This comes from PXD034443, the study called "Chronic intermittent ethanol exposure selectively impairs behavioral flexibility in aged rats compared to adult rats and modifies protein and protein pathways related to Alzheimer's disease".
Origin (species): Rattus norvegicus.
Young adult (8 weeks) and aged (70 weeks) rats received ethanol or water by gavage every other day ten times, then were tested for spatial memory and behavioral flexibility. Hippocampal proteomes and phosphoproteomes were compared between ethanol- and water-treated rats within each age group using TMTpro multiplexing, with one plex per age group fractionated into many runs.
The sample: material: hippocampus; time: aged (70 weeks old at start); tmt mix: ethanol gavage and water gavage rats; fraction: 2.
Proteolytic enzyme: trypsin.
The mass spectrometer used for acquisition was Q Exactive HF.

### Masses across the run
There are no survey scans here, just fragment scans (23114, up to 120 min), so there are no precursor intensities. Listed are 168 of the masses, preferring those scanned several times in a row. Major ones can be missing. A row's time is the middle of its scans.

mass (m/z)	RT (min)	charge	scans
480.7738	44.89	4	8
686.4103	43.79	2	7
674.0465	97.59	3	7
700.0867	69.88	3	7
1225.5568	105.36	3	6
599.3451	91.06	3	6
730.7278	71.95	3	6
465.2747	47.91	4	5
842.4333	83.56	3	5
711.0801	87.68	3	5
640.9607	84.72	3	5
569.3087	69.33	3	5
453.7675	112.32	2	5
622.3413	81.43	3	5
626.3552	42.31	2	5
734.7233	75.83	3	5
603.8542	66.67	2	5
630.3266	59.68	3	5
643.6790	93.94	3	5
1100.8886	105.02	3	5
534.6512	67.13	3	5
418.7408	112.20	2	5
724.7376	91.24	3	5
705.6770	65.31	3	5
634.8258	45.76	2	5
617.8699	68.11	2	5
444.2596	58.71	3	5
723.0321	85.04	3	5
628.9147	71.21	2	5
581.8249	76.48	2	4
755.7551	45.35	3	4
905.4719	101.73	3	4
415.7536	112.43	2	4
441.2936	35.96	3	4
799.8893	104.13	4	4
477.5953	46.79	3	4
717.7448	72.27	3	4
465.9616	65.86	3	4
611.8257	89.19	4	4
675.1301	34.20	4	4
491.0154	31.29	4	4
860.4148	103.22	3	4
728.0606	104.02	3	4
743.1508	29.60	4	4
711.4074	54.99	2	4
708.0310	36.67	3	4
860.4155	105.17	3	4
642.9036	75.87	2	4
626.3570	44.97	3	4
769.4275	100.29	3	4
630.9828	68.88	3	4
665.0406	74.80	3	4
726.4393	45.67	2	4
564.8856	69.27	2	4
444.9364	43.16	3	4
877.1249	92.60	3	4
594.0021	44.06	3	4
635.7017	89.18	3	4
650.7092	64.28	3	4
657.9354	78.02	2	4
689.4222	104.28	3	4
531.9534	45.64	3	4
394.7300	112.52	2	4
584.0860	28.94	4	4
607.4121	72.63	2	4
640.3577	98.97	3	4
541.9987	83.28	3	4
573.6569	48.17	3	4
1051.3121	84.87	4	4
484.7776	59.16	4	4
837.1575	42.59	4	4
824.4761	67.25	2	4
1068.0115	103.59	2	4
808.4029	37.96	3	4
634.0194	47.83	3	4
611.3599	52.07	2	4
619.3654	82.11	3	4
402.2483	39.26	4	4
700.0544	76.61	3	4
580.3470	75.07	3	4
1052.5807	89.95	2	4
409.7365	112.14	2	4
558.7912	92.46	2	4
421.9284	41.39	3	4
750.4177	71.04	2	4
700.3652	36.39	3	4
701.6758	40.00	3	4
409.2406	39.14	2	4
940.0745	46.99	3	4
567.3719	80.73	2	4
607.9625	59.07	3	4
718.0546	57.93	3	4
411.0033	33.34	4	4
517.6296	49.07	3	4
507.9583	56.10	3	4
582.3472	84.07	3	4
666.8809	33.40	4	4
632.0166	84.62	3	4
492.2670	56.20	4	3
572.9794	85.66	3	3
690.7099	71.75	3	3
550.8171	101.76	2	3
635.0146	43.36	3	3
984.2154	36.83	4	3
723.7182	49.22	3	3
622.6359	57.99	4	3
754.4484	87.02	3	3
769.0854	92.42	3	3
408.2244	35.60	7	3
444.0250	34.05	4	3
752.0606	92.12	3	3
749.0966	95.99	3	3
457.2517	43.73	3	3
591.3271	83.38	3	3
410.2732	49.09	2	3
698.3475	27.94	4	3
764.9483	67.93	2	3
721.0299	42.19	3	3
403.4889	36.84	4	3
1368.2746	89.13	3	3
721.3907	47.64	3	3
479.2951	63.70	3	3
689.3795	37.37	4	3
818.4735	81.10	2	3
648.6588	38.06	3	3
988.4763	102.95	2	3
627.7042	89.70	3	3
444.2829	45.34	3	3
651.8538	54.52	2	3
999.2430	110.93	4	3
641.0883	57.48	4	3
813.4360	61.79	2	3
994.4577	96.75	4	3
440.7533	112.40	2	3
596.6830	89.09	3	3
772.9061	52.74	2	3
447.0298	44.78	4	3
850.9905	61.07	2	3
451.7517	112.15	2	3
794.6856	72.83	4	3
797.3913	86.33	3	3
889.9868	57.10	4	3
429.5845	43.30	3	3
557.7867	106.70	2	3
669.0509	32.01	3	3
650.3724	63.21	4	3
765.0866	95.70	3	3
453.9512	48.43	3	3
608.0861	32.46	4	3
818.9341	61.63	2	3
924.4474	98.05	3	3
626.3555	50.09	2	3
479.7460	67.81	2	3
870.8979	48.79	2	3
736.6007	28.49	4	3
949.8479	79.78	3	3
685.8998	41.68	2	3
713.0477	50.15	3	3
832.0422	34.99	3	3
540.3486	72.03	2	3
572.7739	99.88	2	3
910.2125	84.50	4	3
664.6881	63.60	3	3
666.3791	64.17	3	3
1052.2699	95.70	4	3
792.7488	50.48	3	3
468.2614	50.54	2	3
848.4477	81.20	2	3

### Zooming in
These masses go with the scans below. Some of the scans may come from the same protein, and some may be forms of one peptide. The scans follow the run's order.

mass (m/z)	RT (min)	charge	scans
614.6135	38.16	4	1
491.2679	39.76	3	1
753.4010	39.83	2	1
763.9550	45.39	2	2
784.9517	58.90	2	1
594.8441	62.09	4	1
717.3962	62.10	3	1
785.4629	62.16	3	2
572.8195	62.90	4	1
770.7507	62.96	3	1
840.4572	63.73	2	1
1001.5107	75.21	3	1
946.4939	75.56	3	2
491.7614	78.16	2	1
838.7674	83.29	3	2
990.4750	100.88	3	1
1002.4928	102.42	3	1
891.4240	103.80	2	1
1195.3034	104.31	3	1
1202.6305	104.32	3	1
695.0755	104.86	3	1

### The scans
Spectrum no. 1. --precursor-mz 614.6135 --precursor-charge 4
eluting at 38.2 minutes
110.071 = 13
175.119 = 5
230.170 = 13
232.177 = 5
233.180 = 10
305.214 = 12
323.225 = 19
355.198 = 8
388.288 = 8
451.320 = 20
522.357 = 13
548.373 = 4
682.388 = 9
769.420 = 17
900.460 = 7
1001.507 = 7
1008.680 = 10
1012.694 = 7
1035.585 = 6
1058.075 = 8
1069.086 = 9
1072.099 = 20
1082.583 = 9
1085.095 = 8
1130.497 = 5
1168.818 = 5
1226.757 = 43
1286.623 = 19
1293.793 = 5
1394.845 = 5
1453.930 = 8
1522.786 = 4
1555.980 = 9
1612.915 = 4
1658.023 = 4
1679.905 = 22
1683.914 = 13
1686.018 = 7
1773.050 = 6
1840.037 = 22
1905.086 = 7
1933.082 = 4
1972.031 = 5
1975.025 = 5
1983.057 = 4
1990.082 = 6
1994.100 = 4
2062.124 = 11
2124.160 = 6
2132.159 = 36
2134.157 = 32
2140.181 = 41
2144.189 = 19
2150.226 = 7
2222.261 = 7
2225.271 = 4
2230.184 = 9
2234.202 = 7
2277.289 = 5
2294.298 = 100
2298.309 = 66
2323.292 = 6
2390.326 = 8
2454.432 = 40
Rank 1: (tmtpro)-K(tmtpro)K(tmtpro)PGMTMSC(cam)AK(tmtpro)
Estimated probability: 90%
Peak annotations: 305.214 tag ion | 451.320 y1+ | 522.357 y2+ | 682.388 y3+ | 769.420 y4+ | 900.460 y5+ | 1001.507 y6+ | 1286.623 y9+ | 1555.980 b6+

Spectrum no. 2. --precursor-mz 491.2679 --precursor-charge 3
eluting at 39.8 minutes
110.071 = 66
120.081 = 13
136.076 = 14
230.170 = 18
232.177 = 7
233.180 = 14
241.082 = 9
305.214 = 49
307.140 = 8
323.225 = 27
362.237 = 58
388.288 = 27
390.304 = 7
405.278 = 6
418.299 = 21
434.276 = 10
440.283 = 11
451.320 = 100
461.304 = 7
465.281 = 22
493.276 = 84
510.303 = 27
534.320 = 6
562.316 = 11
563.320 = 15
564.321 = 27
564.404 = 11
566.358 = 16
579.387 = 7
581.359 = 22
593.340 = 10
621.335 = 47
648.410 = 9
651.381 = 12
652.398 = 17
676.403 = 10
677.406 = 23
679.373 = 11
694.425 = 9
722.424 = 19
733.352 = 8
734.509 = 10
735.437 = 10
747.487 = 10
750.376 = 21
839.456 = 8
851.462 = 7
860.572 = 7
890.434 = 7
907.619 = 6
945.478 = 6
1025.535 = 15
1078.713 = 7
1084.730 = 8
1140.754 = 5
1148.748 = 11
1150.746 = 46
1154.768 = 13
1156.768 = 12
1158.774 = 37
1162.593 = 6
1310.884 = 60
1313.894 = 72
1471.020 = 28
Rank 1: (tmtpro)-GMQEAS(-h2o)MK(tmtpro)
Estimated probability: 85%
Runners-up: another sequence or form, probability 15%
Peak annotations: 305.214 tag ion | 362.237 b1+ | 451.320 y1+ | 465.281 a2+ | 493.276 b2+ | 593.340 a3+ | 621.335 b3+ | 651.381 y3+ | 722.424 y4+ | 733.352 b4-NH3+ | 750.376 b4+ | 851.462 y5+ | 890.434 b6+

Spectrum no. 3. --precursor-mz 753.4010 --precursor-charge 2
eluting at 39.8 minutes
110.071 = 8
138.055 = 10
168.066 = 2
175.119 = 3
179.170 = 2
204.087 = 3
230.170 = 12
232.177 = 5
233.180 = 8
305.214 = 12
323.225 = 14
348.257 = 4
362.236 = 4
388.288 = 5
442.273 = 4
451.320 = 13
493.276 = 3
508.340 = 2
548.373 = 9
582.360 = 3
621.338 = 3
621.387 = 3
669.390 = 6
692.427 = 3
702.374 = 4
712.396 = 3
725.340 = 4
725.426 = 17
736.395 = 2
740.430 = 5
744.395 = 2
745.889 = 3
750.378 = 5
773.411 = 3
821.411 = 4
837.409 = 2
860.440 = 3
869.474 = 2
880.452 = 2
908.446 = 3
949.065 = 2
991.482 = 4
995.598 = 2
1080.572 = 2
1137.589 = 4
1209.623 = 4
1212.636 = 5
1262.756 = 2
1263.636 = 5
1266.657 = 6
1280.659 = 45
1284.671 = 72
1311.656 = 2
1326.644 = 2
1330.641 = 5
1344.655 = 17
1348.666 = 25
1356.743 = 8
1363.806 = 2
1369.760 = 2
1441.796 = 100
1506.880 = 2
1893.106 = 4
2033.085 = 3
Rank 1: (tmtpro)-GM(ox)QEASMK(tmtpro)
Estimated probability: 65%
Runners-up: (tmtpro)-GMQEASM(ox)K(tmtpro), probability 25%
The doubt is over which residue is modified.
Peak annotations, taking the likeliest candidate: 305.214 tag ion | 362.236 b1+ | 451.320 y1+ | 582.360 y2+ | 669.390 y3+ | 702.374 b4-CH4SO+ | 740.430 y4+ | 744.395 precursor-H2O++ | 773.411 b5-CH4SO+ | 837.409 b5+ | 860.440 b6-CH4SO+ | 869.474 y5+ | 991.482 b7-CH4SO+ | 1080.572 y7-CH4SO+

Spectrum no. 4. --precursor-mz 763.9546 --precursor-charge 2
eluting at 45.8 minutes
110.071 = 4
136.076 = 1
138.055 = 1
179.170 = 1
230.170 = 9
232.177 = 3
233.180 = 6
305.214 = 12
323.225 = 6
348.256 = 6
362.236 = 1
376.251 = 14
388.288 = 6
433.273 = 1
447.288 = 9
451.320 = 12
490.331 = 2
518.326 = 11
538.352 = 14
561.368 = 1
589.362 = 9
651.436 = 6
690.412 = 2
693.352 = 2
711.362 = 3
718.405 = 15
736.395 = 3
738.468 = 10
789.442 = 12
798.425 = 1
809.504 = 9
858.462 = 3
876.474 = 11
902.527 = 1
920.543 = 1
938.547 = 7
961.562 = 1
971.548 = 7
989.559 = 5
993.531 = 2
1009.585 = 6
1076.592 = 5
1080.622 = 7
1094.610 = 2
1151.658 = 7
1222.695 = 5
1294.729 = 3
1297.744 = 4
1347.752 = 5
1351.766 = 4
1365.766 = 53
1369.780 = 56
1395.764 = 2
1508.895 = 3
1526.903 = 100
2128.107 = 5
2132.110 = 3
Rank 1: (tmtpro)-AAAAEASLSK(tmtpro)
Estimated probability: 99%
Peak annotations: 305.214 tag ion | 348.256 a1+ | 376.251 b1+ | 447.288 b2+ | 451.320 y1+ | 490.331 a3+ | 518.326 b3+ | 538.352 y2+ | 561.368 a4+ | 589.362 b4+ | 651.436 y3+ | 690.412 a5+ | 718.405 b5+ | 738.468 y4+ | 789.442 b6+ | 809.504 y5+ | 858.462 b7-H2O+ | 876.474 b7+ | 920.543 y6-H2O+ | 938.547 y6+ | 961.562 a8+ | 971.548 b8-H2O+ | 989.559 b8+ | 1009.585 y7+ | 1076.592 b9+ | 1080.622 y8+ | 1151.658 y9+ | 1526.903 precursor+

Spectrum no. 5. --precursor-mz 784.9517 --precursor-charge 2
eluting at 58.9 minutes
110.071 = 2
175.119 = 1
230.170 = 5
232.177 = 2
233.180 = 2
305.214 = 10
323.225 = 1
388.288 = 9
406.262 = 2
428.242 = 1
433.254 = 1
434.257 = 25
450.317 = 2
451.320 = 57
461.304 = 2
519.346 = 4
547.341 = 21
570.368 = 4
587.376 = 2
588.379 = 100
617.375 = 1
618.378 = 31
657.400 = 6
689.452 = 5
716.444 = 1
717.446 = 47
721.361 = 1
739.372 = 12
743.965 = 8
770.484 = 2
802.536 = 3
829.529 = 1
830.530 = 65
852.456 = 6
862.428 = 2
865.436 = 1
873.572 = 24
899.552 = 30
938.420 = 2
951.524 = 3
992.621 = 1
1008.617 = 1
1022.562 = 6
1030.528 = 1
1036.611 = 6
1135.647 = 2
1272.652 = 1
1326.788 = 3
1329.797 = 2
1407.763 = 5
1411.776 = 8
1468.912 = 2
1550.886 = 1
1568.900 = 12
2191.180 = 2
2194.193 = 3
Rank 1: (tmtpro)-EIAVLC(triox)HK(tmtpro)
Estimated probability: 90%
Peak annotations: 110.071 H immonium | 305.214 tag ion | 406.262 a1+ | 434.257 b1+ | 451.320 y1+ | 519.346 a2+ | 547.341 b2+ | 570.368 y2-H2O+ | 588.379 y2+ | 618.378 b3+ | 689.452 a4+ | 717.446 b4+ | 721.361 y3-H2O+ | 739.372 y3+ | 802.536 a5+ | 830.530 b5+ | 852.456 y4+ | 951.524 y5+ | 1022.562 y6+ | 1135.647 y7+ | 1568.900 precursor+

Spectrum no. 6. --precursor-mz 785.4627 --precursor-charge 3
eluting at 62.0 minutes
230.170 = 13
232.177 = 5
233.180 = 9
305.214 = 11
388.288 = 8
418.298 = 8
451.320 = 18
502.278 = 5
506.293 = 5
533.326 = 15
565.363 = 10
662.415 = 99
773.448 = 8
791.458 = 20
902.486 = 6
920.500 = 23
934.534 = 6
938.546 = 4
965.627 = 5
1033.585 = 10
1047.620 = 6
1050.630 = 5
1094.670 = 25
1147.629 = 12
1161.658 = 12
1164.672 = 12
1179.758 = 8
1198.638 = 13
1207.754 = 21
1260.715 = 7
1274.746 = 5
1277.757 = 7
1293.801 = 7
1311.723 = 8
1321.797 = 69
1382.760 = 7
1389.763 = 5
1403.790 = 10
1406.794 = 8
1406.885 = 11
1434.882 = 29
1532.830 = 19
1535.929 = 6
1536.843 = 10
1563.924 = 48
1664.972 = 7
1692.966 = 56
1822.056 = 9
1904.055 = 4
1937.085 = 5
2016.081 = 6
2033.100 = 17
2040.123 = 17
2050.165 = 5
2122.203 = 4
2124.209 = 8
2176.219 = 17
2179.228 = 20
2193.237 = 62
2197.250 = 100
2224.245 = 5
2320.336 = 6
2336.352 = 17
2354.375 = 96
Rank 1: (tmtpro)-LDK(tmtpro)ELNIEEPNK(tmtpro)
Estimated probability: 99%
Peak annotations: 305.214 tag ion | 418.298 b1+ | 451.320 y1+ | 533.326 b2+ | 565.363 y2+ | 662.415 y3+ | 773.448 y4-H2O+ | 791.458 y4+ | 902.486 y5-H2O+ | 920.500 y5+ | 965.627 b3+ | 1033.585 y6+ | 1094.670 b4+ | 1147.629 y7+ | 1179.758 a5+ | 1207.754 b5+ | 1260.715 y8+ | 1293.801 a6+ | 1321.797 b6+ | 1389.763 y9+ | 1406.885 a7+ | 1434.882 b7+ | 1535.929 a8+ | 1563.924 b8+ | 1664.972 a9+ | 1692.966 b9+ | 1822.056 y10+ | 1904.055 b11+ | 1937.085 y11+ | 2354.375 precursor+

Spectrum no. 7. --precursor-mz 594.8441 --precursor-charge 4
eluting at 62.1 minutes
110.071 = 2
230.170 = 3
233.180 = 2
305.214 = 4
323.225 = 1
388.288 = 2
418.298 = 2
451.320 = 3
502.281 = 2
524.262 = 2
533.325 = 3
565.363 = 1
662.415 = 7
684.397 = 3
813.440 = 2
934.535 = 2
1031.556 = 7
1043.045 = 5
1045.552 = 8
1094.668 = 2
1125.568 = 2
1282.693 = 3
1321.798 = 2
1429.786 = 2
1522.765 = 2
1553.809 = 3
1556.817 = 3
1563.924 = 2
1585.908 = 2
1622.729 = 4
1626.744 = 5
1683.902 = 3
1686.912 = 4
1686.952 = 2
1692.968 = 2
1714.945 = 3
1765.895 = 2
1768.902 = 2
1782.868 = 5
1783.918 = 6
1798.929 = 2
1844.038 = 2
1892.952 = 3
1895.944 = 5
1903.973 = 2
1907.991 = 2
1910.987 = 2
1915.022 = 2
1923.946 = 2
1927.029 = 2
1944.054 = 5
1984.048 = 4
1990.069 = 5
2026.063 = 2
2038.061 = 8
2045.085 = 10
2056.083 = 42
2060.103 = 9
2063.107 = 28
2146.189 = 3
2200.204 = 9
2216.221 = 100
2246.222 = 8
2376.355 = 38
Rank 1: (tmtpro)-LDK(tmtpro)ELNIEEPNK(tmtpro) with a sodium ion in place of a proton (+21.982 Da) (unlocalised)
Estimated probability: 40%
Runners-up: another sequence or form, probability 60%
Peak annotations: 305.214 tag ion | 418.298 b1+ | 451.320 y1+ | 533.325 b2+ | 565.363 y2+ | 662.415 y3+ | 813.440 y4+ | 1094.668 b4+ | 1282.693 y8+ | 1321.798 b6+ | 1563.924 b8+ | 1686.952 a9+ | 1714.945 b9+ | 1844.038 y10+ | 2376.355 precursor+

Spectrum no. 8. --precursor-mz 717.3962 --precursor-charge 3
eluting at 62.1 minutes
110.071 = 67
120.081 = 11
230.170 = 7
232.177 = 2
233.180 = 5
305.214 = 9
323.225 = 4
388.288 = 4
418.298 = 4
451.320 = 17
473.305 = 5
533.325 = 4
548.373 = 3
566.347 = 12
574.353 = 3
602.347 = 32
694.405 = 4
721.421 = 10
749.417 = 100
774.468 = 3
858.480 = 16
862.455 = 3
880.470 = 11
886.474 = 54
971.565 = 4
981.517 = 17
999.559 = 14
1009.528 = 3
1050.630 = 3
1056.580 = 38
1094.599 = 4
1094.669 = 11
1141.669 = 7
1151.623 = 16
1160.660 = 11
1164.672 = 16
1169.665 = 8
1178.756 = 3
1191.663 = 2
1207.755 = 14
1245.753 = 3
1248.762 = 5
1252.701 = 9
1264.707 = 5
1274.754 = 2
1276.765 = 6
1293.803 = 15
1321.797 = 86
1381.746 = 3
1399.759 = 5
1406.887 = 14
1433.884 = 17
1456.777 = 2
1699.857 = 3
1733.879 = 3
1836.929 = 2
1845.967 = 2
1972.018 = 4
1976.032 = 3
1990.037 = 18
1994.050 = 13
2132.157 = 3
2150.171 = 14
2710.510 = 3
Rank 1: (tmtpro)-PAEFHLGLTEGQDK(tmtpro)
Estimated probability: 99%
Peak annotations: 110.071 H immonium | 120.081 F immonium | 305.214 tag ion | 451.320 y1+ | 473.305 b2+ | 566.347 y2+ | 574.353 a3+ | 602.347 b3+ | 694.405 y3+ | 721.421 a4+ | 749.417 b4+ | 858.480 a5+ | 862.455 y5-H2O+ | 880.470 y5+ | 886.474 b5+ | 971.565 a6+ | 981.517 y6+ | 999.559 b6+ | 1056.580 b7+ | 1094.599 y7+ | 1141.669 a8+ | 1151.623 y8+ | 1169.665 b8+ | 1252.701 b9-H2O+ | 1264.707 y9+ | 1381.746 b10-H2O+ | 1399.759 b10+ | 1456.777 b11+ | 1699.857 b13+ | 2150.171 precursor+

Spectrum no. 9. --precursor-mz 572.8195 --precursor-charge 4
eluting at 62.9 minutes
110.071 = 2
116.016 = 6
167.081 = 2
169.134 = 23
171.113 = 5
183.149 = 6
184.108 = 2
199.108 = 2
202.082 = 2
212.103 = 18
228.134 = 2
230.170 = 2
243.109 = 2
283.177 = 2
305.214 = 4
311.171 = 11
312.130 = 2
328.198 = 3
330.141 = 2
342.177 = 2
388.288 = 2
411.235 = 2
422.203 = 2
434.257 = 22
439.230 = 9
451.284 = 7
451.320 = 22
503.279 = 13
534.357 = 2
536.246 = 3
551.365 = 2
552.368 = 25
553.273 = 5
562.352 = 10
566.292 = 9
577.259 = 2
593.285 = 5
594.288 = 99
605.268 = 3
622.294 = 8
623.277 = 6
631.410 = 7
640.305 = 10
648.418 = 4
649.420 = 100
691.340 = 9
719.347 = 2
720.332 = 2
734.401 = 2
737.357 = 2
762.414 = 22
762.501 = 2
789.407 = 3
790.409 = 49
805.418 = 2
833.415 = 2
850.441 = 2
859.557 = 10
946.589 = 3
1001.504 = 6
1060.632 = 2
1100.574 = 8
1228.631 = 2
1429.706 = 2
Rank 1: (tmtpro)-EC(cam)PVPNVQNSPIPTK(tmtpro)
Estimated probability: 99%
Peak annotations: 171.113 internal PT-CO | 184.108 internal PN-CO | 199.108 internal PT | 202.082 internal NS | 212.103 internal PN | 228.134 internal VQ | 243.109 internal QN | 305.214 tag ion | 311.171 internal VPN | 312.130 internal QNS-H2O | 330.141 internal QNS | 342.177 internal NVQ | 434.257 b1+ | 439.230 internal PNVQ | 451.320 y1+ | 534.357 y2-H2O+ | 552.368 y2+ | 553.273 internal PNVQN | 566.292 a2+ | 594.288 b2+ | 631.410 y3-H2O+ | 640.305 internal PNVQNS | 649.420 y3+ | 691.340 b3+ | 762.414 a4+ | 762.501 y4+ | 790.409 b4+ | 859.557 y5+ | 946.589 y6+ | 1001.504 b6+ | 1060.632 y7+ | 1100.574 b7+ | 1228.631 b8+ | 1429.706 b10+

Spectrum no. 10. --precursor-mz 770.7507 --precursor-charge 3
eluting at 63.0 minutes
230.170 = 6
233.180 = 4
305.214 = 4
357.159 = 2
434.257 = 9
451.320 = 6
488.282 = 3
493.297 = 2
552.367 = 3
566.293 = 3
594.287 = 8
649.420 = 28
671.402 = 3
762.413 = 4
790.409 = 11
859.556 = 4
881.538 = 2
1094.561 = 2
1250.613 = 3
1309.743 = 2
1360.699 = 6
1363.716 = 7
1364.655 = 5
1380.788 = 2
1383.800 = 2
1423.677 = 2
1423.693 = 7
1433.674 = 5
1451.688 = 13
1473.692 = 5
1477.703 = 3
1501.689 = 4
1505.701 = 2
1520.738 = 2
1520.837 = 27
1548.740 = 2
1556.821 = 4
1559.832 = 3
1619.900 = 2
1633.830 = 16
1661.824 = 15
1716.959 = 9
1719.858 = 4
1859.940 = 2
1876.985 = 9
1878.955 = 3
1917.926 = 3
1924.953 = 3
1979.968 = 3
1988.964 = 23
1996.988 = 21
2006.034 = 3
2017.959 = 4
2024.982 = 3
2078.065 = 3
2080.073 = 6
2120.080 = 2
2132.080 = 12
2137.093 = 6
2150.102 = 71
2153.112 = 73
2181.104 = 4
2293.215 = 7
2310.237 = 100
Rank 1: no confident match

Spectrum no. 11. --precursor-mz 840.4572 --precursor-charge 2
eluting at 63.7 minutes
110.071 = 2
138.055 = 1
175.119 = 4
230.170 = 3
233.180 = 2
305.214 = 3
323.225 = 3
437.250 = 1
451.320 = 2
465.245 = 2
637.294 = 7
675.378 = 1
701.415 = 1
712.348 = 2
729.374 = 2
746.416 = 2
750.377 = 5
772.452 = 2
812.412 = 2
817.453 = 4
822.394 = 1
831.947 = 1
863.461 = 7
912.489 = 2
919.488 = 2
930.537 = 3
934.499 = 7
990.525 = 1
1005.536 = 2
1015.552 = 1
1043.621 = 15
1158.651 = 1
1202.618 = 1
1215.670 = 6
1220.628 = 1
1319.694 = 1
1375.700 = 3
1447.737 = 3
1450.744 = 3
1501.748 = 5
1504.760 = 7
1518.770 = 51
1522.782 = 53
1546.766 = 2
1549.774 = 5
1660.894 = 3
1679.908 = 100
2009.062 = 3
Rank 1: (tmtpro)-C(cam)GDLLAASQVVSR
Estimated probability: 99%
Peak annotations: 175.119 y1+ | 305.214 tag ion | 437.250 a1+ | 465.245 b1+ | 637.294 b3+ | 675.378 y6+ | 746.416 y7+ | 750.377 b4+ | 817.453 y8+ | 831.947 precursor-NH3++ | 863.461 b5+ | 930.537 y9+ | 934.499 b6+ | 1005.536 b7+ | 1043.621 y10+ | 1158.651 y11+ | 1202.618 b9-H2O+ | 1215.670 y12+ | 1220.628 b9+ | 1319.694 b10+ | 1679.908 precursor+

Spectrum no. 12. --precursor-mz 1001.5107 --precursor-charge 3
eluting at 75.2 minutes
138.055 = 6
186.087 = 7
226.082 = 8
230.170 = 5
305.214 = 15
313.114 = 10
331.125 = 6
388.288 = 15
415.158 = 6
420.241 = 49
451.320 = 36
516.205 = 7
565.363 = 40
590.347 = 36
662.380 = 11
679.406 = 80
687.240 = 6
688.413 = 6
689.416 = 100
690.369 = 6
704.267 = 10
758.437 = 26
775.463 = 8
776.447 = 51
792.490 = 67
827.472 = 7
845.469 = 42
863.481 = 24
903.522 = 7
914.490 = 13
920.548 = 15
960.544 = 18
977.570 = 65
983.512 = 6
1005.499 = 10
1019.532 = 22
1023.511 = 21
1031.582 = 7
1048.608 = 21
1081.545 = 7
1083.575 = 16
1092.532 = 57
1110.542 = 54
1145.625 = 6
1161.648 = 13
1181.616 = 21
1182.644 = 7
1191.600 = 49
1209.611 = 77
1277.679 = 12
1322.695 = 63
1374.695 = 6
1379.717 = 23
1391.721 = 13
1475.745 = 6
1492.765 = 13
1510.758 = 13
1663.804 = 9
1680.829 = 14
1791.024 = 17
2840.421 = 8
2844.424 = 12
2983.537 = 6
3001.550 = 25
Rank 1: (tmtpro)-N(deam)GLVSSC(cam)SVIGMTNDNAGQLNNK(tmtpro)
Estimated probability: 99%
Peak annotations: 186.087 internal NA | 305.214 tag ion | 313.114 internal TND-H2O | 331.125 internal TND | 415.158 internal NDNA | 420.241 b1+ | 451.320 y1+ | 565.363 y2+ | 590.347 b3+ | 662.380 y3-NH3+ | 679.406 y3+ | 689.416 b4+ | 758.437 b5-H2O+ | 775.463 y4-NH3+ | 776.447 b5+ | 792.490 y4+ | 845.469 b6-H2O+ | 863.481 b6+ | 903.522 y5-NH3+ | 920.548 y5+ | 960.544 y6-NH3+ | 977.570 y6+ | 1005.499 b7-H2O+ | 1023.511 b7+ | 1031.582 y7-NH3+ | 1048.608 y7+ | 1092.532 b8-H2O+ | 1110.542 b8+ | 1145.625 y8-NH3+ | 1181.616 a9+ | 1191.600 b9-H2O+ | 1209.611 b9+ | 1277.679 y9+ | 1322.695 b10+ | 1374.695 y10-NH3+ | 1379.717 b11+ | 1391.721 y10+ | 1475.745 y11-NH3+ | 1492.765 y11+ | 1510.758 b12+ | 1663.804 y13-NH3+ | 1680.829 y13+

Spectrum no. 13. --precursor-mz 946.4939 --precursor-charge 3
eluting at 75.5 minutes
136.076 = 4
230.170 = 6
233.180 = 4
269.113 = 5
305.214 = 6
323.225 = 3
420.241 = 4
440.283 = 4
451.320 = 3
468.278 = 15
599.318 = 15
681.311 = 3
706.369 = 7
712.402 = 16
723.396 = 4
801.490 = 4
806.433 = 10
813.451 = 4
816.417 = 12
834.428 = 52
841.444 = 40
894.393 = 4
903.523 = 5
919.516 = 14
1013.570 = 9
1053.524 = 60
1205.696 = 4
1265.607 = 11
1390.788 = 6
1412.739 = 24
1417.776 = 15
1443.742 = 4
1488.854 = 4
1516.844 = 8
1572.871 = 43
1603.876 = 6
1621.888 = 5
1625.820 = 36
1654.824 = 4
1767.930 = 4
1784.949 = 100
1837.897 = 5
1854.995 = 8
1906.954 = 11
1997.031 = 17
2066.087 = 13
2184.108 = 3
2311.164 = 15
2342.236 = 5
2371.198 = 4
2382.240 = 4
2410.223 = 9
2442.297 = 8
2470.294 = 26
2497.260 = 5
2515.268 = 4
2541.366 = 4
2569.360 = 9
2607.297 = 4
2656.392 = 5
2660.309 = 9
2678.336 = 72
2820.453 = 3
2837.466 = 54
Rank 1: (tmtpro)-YMLEPDPDK(tmtpro)RPDIYQVSY
Estimated probability: 99%
Peak annotations: 136.076 Y immonium | 269.113 y2+ | 305.214 tag ion | 440.283 a1+ | 468.278 b1+ | 599.318 b2+ | 712.402 b3+ | 801.490 internal PDK(tmtpro)R | 813.451 a4+ | 841.444 b4+ | 1013.570 internal PDPDK(tmtpro)R | 1053.524 b6+ | 1265.607 b8+ | 1572.871 y10+ | 1767.930 y12-NH3+ | 1784.949 y12+ | 1997.031 y14+ | 2066.087 b12+ | 2342.236 b14+ | 2442.297 a15+ | 2470.294 b15+ | 2541.366 a16+ | 2569.360 b16+ | 2656.392 b17+ | 2837.466 precursor+

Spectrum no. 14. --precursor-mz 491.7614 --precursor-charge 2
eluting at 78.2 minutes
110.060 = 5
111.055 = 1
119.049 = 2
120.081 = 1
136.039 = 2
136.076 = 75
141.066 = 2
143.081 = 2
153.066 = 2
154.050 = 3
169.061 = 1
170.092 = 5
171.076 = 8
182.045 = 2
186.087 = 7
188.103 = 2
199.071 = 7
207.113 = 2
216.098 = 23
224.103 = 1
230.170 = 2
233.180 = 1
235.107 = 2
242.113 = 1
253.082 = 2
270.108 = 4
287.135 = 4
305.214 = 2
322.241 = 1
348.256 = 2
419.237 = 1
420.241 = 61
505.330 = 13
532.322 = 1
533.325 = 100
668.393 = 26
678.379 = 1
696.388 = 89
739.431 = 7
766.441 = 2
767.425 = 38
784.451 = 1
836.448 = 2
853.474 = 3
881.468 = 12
Rank 1: no peptide assigned

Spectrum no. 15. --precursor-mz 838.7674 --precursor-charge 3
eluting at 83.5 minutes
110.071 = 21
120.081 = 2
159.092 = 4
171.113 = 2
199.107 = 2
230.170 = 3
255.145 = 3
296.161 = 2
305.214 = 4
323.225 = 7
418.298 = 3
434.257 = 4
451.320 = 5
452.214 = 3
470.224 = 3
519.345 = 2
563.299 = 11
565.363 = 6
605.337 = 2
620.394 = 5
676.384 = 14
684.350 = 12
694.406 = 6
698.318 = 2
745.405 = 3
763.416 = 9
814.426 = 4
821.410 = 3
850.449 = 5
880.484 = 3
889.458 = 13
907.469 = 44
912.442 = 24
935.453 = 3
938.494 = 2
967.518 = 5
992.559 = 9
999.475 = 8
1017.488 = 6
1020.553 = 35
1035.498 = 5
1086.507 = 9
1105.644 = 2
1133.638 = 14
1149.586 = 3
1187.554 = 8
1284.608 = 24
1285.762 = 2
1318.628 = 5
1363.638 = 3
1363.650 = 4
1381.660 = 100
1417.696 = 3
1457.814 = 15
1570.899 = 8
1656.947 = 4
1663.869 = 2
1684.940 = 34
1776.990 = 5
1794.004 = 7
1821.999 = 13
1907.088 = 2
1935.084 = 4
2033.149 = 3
Rank 1: (tmtpro)-EELSSGLLPPTSSPMPSPMPR
Estimated probability: 99%
Peak annotations: 171.113 internal GL | 199.107 internal PT | 255.145 y2-NH3+ | 296.161 internal PPT | 305.214 tag ion | 434.257 b1+ | 470.224 internal PPTSS | 563.299 b2+ | 676.384 b3+ | 684.350 y6+ | 745.405 b4-H2O+ | 763.416 b4+ | 850.449 b5+ | 889.458 b6-H2O+ | 907.469 b6+ | 912.442 y8+ | 992.559 a7+ | 999.475 y9+ | 1020.553 b7+ | 1086.507 y10+ | 1105.644 a8+ | 1133.638 b8+ | 1187.554 y11+ | 1284.608 y12+ | 1363.650 y13-H2O+ | 1381.660 y13+

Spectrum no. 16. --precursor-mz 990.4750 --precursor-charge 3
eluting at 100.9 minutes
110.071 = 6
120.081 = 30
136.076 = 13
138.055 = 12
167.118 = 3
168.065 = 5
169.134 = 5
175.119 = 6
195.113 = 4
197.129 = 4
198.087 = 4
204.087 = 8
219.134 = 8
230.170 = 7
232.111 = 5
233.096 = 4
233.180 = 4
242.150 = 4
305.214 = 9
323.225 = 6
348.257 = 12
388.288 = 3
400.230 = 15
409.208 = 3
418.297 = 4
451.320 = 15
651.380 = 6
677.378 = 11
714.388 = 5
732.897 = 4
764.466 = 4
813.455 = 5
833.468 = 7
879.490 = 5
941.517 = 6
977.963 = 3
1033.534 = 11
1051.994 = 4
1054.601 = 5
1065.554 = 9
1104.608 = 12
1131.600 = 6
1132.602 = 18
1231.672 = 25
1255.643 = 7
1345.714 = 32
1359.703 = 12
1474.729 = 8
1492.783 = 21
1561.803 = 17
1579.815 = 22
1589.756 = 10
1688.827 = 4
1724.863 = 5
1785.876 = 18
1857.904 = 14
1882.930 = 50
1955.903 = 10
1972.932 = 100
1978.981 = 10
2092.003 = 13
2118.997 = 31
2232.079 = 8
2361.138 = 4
Rank 1: (tmtpro)-RDSGQQGVVNFSYDDFIQC(cam)VMTV
Estimated probability: 90%
Peak annotations: 120.081 F immonium | 136.076 Y immonium | 219.134 y2+ | 233.096 internal MT | 242.150 internal IQ | 305.214 tag ion | 977.963 b15-H2O++ | 1033.534 b7+ | 1051.994 b16-NH3++ | 1104.608 a8+ | 1132.602 b8+ | 1231.672 b9+ | 1345.714 b10+ | 1492.783 b11+ | 1561.803 b12-H2O+ | 1579.815 b12+ | 1724.863 b13-H2O+ | 1857.904 b14+ | 1955.903 b15-NH3+ | 1972.932 b15+ | 2361.138 b18+

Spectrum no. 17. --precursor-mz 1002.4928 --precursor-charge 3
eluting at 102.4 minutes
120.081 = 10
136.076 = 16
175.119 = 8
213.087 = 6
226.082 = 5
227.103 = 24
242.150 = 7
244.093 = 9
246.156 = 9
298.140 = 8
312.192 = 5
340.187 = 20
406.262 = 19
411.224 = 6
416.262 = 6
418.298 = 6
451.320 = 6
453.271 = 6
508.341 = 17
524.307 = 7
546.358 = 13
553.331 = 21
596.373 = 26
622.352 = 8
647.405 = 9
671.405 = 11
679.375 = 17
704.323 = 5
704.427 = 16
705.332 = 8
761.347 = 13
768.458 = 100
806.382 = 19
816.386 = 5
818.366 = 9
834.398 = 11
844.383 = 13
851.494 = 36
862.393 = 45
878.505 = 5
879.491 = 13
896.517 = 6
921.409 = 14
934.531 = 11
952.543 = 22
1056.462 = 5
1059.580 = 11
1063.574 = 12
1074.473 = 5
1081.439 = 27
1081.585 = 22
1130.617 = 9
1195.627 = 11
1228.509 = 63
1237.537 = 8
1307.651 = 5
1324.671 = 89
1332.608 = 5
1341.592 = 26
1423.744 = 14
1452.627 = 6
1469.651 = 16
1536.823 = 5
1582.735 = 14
Rank 1: (tmtpro)-LQTGFTENEVLQIFC(cam)DTC(cam)EAVAR
Estimated probability: 99%
Peak annotations: 120.081 F immonium | 175.119 y1+ | 226.082 internal EN-H2O | 242.150 internal LQ | 244.093 internal EN | 246.156 y2+ | 416.262 y4+ | 418.298 b1+ | 546.358 b2+ | 647.405 b3+ | 704.427 b4+ | 705.332 y6+ | 806.382 y7+ | 851.494 b5+ | 921.409 y8+ | 934.531 b6-H2O+ | 952.543 b6+ | 1063.574 b7-H2O+ | 1081.439 y9+ | 1081.585 b7+ | 1195.627 b8+ | 1228.509 y10+ | 1307.651 b9-NH3+ | 1324.671 b9+ | 1341.592 y11+ | 1423.744 b10+ | 1452.627 y12-NH3+ | 1469.651 y12+ | 1536.823 b11+ | 1582.735 y13+

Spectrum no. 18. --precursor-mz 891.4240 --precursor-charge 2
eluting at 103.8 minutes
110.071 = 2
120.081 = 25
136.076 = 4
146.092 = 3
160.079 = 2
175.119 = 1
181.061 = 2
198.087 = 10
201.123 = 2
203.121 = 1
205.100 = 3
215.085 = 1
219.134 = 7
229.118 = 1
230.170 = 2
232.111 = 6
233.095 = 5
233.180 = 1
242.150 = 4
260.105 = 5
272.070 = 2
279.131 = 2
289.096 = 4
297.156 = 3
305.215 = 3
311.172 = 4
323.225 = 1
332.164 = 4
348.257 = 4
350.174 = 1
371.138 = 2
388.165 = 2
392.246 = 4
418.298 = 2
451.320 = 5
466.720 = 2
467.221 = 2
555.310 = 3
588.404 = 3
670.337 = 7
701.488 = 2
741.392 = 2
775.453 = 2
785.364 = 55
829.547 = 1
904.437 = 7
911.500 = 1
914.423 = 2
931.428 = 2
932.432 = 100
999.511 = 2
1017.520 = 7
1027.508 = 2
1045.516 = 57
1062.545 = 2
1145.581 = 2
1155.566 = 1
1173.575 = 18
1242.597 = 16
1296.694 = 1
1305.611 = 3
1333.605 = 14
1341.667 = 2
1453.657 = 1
Against scan 16, the neutral mass is about 1187.57 Da lighter. The peaks in common include that scan's y2+. Moved by the same mass: that scan's b12+ to 392.246 (b1+ here), b14+ to 670.337 (b3+ here), b15+ to 785.364 (b4+ here), b18+ to 1173.575 (b7+ here).
Rank 1: (tmtpro)-SYDDFIQC(cam)VMTV
Estimated probability: 99%
Peak annotations: 120.081 F immonium | 136.076 Y immonium | 201.123 y2-H2O+ | 205.100 internal MT-CO | 215.085 internal MT-H2O | 219.134 y2+ | 232.111 internal C(cam)V-CO | 233.095 internal MT | 242.150 internal IQ | 260.105 internal C(cam)V | 289.096 internal QC(cam) | 305.215 tag ion | 332.164 y3-H2O+ | 350.174 y3+ | 388.165 internal QC(cam)V | 392.246 b1+ | 555.310 b2+ | 670.337 b3+ | 785.364 b4+ | 904.437 a5+ | 914.423 b5-H2O+ | 932.432 b5+ | 1017.520 a6+ | 1027.508 b6-H2O+ | 1045.516 b6+ | 1145.581 a7+ | 1155.566 b7-H2O+ | 1173.575 b7+ | 1305.611 a8+ | 1333.605 b8+

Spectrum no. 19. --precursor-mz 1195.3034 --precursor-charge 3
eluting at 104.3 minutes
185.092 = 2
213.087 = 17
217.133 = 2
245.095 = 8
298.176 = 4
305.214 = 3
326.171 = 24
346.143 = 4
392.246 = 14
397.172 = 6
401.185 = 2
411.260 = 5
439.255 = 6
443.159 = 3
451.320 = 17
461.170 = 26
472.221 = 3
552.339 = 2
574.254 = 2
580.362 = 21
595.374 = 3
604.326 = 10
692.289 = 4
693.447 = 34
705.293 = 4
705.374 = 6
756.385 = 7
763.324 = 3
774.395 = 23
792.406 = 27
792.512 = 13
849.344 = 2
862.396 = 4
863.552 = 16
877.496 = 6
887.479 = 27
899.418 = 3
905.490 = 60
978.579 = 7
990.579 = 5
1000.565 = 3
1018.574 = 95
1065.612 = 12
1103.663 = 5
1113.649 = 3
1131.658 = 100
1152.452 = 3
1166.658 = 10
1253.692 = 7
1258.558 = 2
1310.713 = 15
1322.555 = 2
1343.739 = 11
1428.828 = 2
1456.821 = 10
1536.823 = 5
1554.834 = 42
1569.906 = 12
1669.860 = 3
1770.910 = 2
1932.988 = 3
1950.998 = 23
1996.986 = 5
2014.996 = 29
Rank 1: (tmtpro)-SPDTSLLLPDLLPM(ox)TDPFGSTSDAVIEK(tmtpro)
Estimated probability: 99%
Peak annotations: 185.092 internal PD-CO | 213.087 internal PD | 245.095 internal PM(ox) | 305.214 tag ion | 326.171 internal LPD | 346.143 internal PM(ox)T | 392.246 b1+ | 439.255 internal LLPD | 451.320 y1+ | 461.170 internal PM(ox)TD | 580.362 y2+ | 604.326 b3+ | 693.447 y3+ | 705.293 internal PM(ox)TDPF | 705.374 b4+ | 774.395 b5-H2O+ | 792.406 b5+ | 792.512 y4+ | 863.552 y5+ | 877.496 a6+ | 887.479 b6-H2O+ | 905.490 b6+ | 978.579 y6+ | 990.579 a7+ | 1000.565 b7-H2O+ | 1018.574 b7+ | 1065.612 y7+ | 1103.663 a8+ | 1113.649 b8-H2O+ | 1131.658 b8+ | 1166.658 y8+ | 1253.692 y9+ | 1310.713 y10+ | 1343.739 b10+ | 1428.828 a11+ | 1456.821 b11+ | 1536.823 y12-H2O+ | 1554.834 y12+ | 1569.906 b12+ | 1669.860 y13+ | 1770.910 y14+ | 1950.998 y16-CH4SO+ | 1996.986 y16-H2O+ | 2014.996 y16+

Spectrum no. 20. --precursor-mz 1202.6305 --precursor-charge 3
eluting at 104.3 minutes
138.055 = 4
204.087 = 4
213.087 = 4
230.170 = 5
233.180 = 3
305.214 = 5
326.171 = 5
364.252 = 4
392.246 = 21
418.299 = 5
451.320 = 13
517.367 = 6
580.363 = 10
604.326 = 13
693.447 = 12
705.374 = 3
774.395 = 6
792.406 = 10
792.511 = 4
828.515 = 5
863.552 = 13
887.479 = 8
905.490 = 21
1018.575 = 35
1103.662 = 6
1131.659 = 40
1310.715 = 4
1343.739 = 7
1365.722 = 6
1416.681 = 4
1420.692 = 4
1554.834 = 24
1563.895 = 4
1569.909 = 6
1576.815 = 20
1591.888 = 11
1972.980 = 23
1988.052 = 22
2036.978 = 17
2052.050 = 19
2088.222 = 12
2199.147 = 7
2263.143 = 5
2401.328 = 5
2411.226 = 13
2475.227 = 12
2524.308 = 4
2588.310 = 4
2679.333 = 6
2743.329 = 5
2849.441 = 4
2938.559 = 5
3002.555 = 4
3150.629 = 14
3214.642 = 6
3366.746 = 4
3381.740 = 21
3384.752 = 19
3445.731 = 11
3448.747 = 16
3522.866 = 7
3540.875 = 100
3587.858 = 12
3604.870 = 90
Against scan 19, the neutral mass is about 21.98 Da heavier. The peaks in common include that scan's b12+, y1+, y2+, y3+, y4+, y5+, y10+ and y12+. Shifted by that mass: that scan's y16+ to 2036.978.
Rank 1: (tmtpro)-SPDTSLLLPDLLPM(ox)TDPFGSTSDAVIEK(tmtpro) with a sodium ion in place of a proton (+21.982 Da) (unlocalised)
Estimated probability: 75%
Runners-up: (tmtpro)-SPDTSLLLPDLLP(ox)MTDPFGSTSDAVIEK(tmtpro) with a sodium ion in place of a proton (+21.982 Da); the site is not settled, probability 15%
The doubt is over which residue is modified.
Peak annotations, taking the likeliest candidate: 305.214 tag ion | 326.171 internal LPD | 364.252 a1+ | 392.246 b1+ | 451.320 y1+ | 580.363 y2+ | 604.326 b3+ | 693.447 y3+ | 705.374 b4+ | 774.395 b5-H2O+ | 792.406 b5+ | 792.511 y4+ | 863.552 y5+ | 887.479 b6-H2O+ | 905.490 b6+ | 1018.575 b7+ | 1103.662 a8+ | 1131.659 b8+ | 1310.715 y10+ | 1343.739 b10+ | 1554.834 y12+ | 1569.909 b12+ | 1972.980 y16-CH4SO+ | 1988.052 b16-CH4SO+ | 2036.978 y16+ | 2052.050 b16+ | 2199.147 y18-CH4SO+ | 2263.143 y18+ | 2411.226 y20-CH4SO+ | 2475.227 y20+ | 2524.308 y21-CH4SO+ | 2588.310 y21+ | 2679.333 b23-CH4SO+ | 2743.329 b23+ | 2849.441 b25-CH4SO+ | 2938.559 y25-CH4SO+ | 3002.555 y25+ | 3150.629 y27-CH4SO+ | 3214.642 y27+

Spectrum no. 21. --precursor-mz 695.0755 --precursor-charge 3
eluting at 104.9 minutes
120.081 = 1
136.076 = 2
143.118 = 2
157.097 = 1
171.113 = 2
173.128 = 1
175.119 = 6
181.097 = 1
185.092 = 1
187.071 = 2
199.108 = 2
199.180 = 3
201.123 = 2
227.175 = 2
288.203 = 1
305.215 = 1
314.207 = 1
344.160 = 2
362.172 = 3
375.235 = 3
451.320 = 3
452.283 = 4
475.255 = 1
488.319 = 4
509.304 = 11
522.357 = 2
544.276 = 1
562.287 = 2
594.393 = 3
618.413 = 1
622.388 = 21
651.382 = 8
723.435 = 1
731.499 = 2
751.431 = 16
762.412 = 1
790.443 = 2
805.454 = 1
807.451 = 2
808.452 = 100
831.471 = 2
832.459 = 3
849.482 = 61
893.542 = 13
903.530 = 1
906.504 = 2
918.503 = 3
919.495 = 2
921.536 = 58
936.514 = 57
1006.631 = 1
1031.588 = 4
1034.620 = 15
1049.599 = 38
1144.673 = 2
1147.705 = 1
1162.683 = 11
Rank 1: (tmtpro)-FGLEGLLLSPTYLSLR
Estimated probability: 99%
Peak annotations: 120.081 F immonium | 136.076 Y immonium | 143.118 internal GL-CO | 157.097 internal SP-CO | 171.113 internal GL | 173.128 internal LS-CO | 175.119 y1+ | 181.097 internal PT-H2O | 185.092 internal SP | 187.071 internal EG | 199.108 internal PT | 199.180 internal LL-CO | 201.123 internal LS | 227.175 internal LL | 288.203 y2+ | 305.215 tag ion | 314.207 internal LLS | 344.160 internal PTY-H2O | 362.172 internal PTY | 375.235 y3+ | 452.283 b1+ | 475.255 internal PTYL | 488.319 y4+ | 509.304 b2+ | 562.287 internal PTYLS | 594.393 a3+ | 622.388 b3+ | 651.382 y5+ | 723.435 a4+ | 751.431 b4+ | 790.443 b5-H2O+ | 808.452 b5+ | 831.471 y7-H2O+ | 832.459 y7-NH3+ | 849.482 y7+ | 893.542 a6+ | 903.530 b6-H2O+ | 918.503 y8-H2O+ | 919.495 y8-NH3+ | 921.536 b6+ | 936.514 y8+ | 1006.631 a7+ | 1031.588 y9-H2O+ | 1034.620 b7+ | 1049.599 y9+ | 1144.673 y10-H2O+ | 1147.705 b8+ | 1162.683 y10+

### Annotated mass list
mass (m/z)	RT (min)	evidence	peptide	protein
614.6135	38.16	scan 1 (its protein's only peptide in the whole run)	(tmtpro)-K(tmtpro)K(tmtpro)PGMTMSC(cam)AK(tmtpro)	Ptpn4 (rests on one peptide)
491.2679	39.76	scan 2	(tmtpro)-GMQEAS(-h2o)MK(tmtpro)	Amph
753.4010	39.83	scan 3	(tmtpro)-GM(ox)QEASMK(tmtpro) (site uncertain)	Amph
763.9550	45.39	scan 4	(tmtpro)-AAAAEASLSK(tmtpro)	Aak1
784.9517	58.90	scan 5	(tmtpro)-EIAVLC(triox)HK(tmtpro)	Amph
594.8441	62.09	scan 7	(tmtpro)-LDK(tmtpro)ELNIEEPNK(tmtpro) and a sodium ion in place of a proton (+21.982 Da), position not fixed by the fragments (only a guess)	Map4, if the peptide is right
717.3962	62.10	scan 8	(tmtpro)-PAEFHLGLTEGQDK(tmtpro)	Map4
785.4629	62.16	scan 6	(tmtpro)-LDK(tmtpro)ELNIEEPNK(tmtpro)	Map4
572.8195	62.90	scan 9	(tmtpro)-EC(cam)PVPNVQNSPIPTK(tmtpro)	Aak1
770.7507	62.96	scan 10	unassigned	-
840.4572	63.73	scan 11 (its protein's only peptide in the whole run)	(tmtpro)-C(cam)GDLLAASQVVSR	Nup93 (rests on one peptide)
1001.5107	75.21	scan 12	(tmtpro)-N(deam)GLVSSC(cam)SVIGMTNDNAGQLNNK(tmtpro)	Map4
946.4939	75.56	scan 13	(tmtpro)-YMLEPDPDK(tmtpro)RPDIYQVSY	Aak1
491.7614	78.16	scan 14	unassigned	-
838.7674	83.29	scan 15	(tmtpro)-EELSSGLLPPTSSPMPSPMPR	Map4
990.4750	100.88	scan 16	(tmtpro)-RDSGQQGVVNFSYDDFIQC(cam)VMTV	Sri
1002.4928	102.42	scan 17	(tmtpro)-LQTGFTENEVLQIFC(cam)DTC(cam)EAVAR	Aak1
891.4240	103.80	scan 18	(tmtpro)-SYDDFIQC(cam)VMTV	Sri
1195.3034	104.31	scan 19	(tmtpro)-SPDTSLLLPDLLPM(ox)TDPFGSTSDAVIEK(tmtpro)	Aak1
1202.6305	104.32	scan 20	(tmtpro)-SPDTSLLLPDLLPM(ox)TDPFGSTSDAVIEK(tmtpro) + a sodium ion in place of a proton (+21.982 Da) (site open) (site uncertain)	Aak1
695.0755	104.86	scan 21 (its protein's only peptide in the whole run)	(tmtpro)-FGLEGLLLSPTYLSLR	Ajm1 (rests on one peptide)

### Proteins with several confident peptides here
- Scans 2, 3 and 5: 2 peptides of Amphiphysin (Amph, O08838). These scans cover residues 69-76 and 219-226 of its 683 residues.
- Scans 4, 9, 13, 17, 19 and 20: 5 peptides of AP2-associated protein kinase 1 (Aak1, P0C1X8). These scans cover residues 142-164, 291-308, 317-331, 659-668 and 798-825 of its 962 residues.
- Scans 6, 8, 12 and 15: 4 peptides of Microtubule-associated protein (Map4, A0A8I5ZRQ1). These scans cover residues 88-99, 130-143, 208-230 and 328-348 of its 904 residues. Scan 7 may belong here too.
- Scans 16 and 18: 2 peptides of Sorcin (Sri, A0ABK0LJ61). These scans cover residues 200-222 of its 222 residues.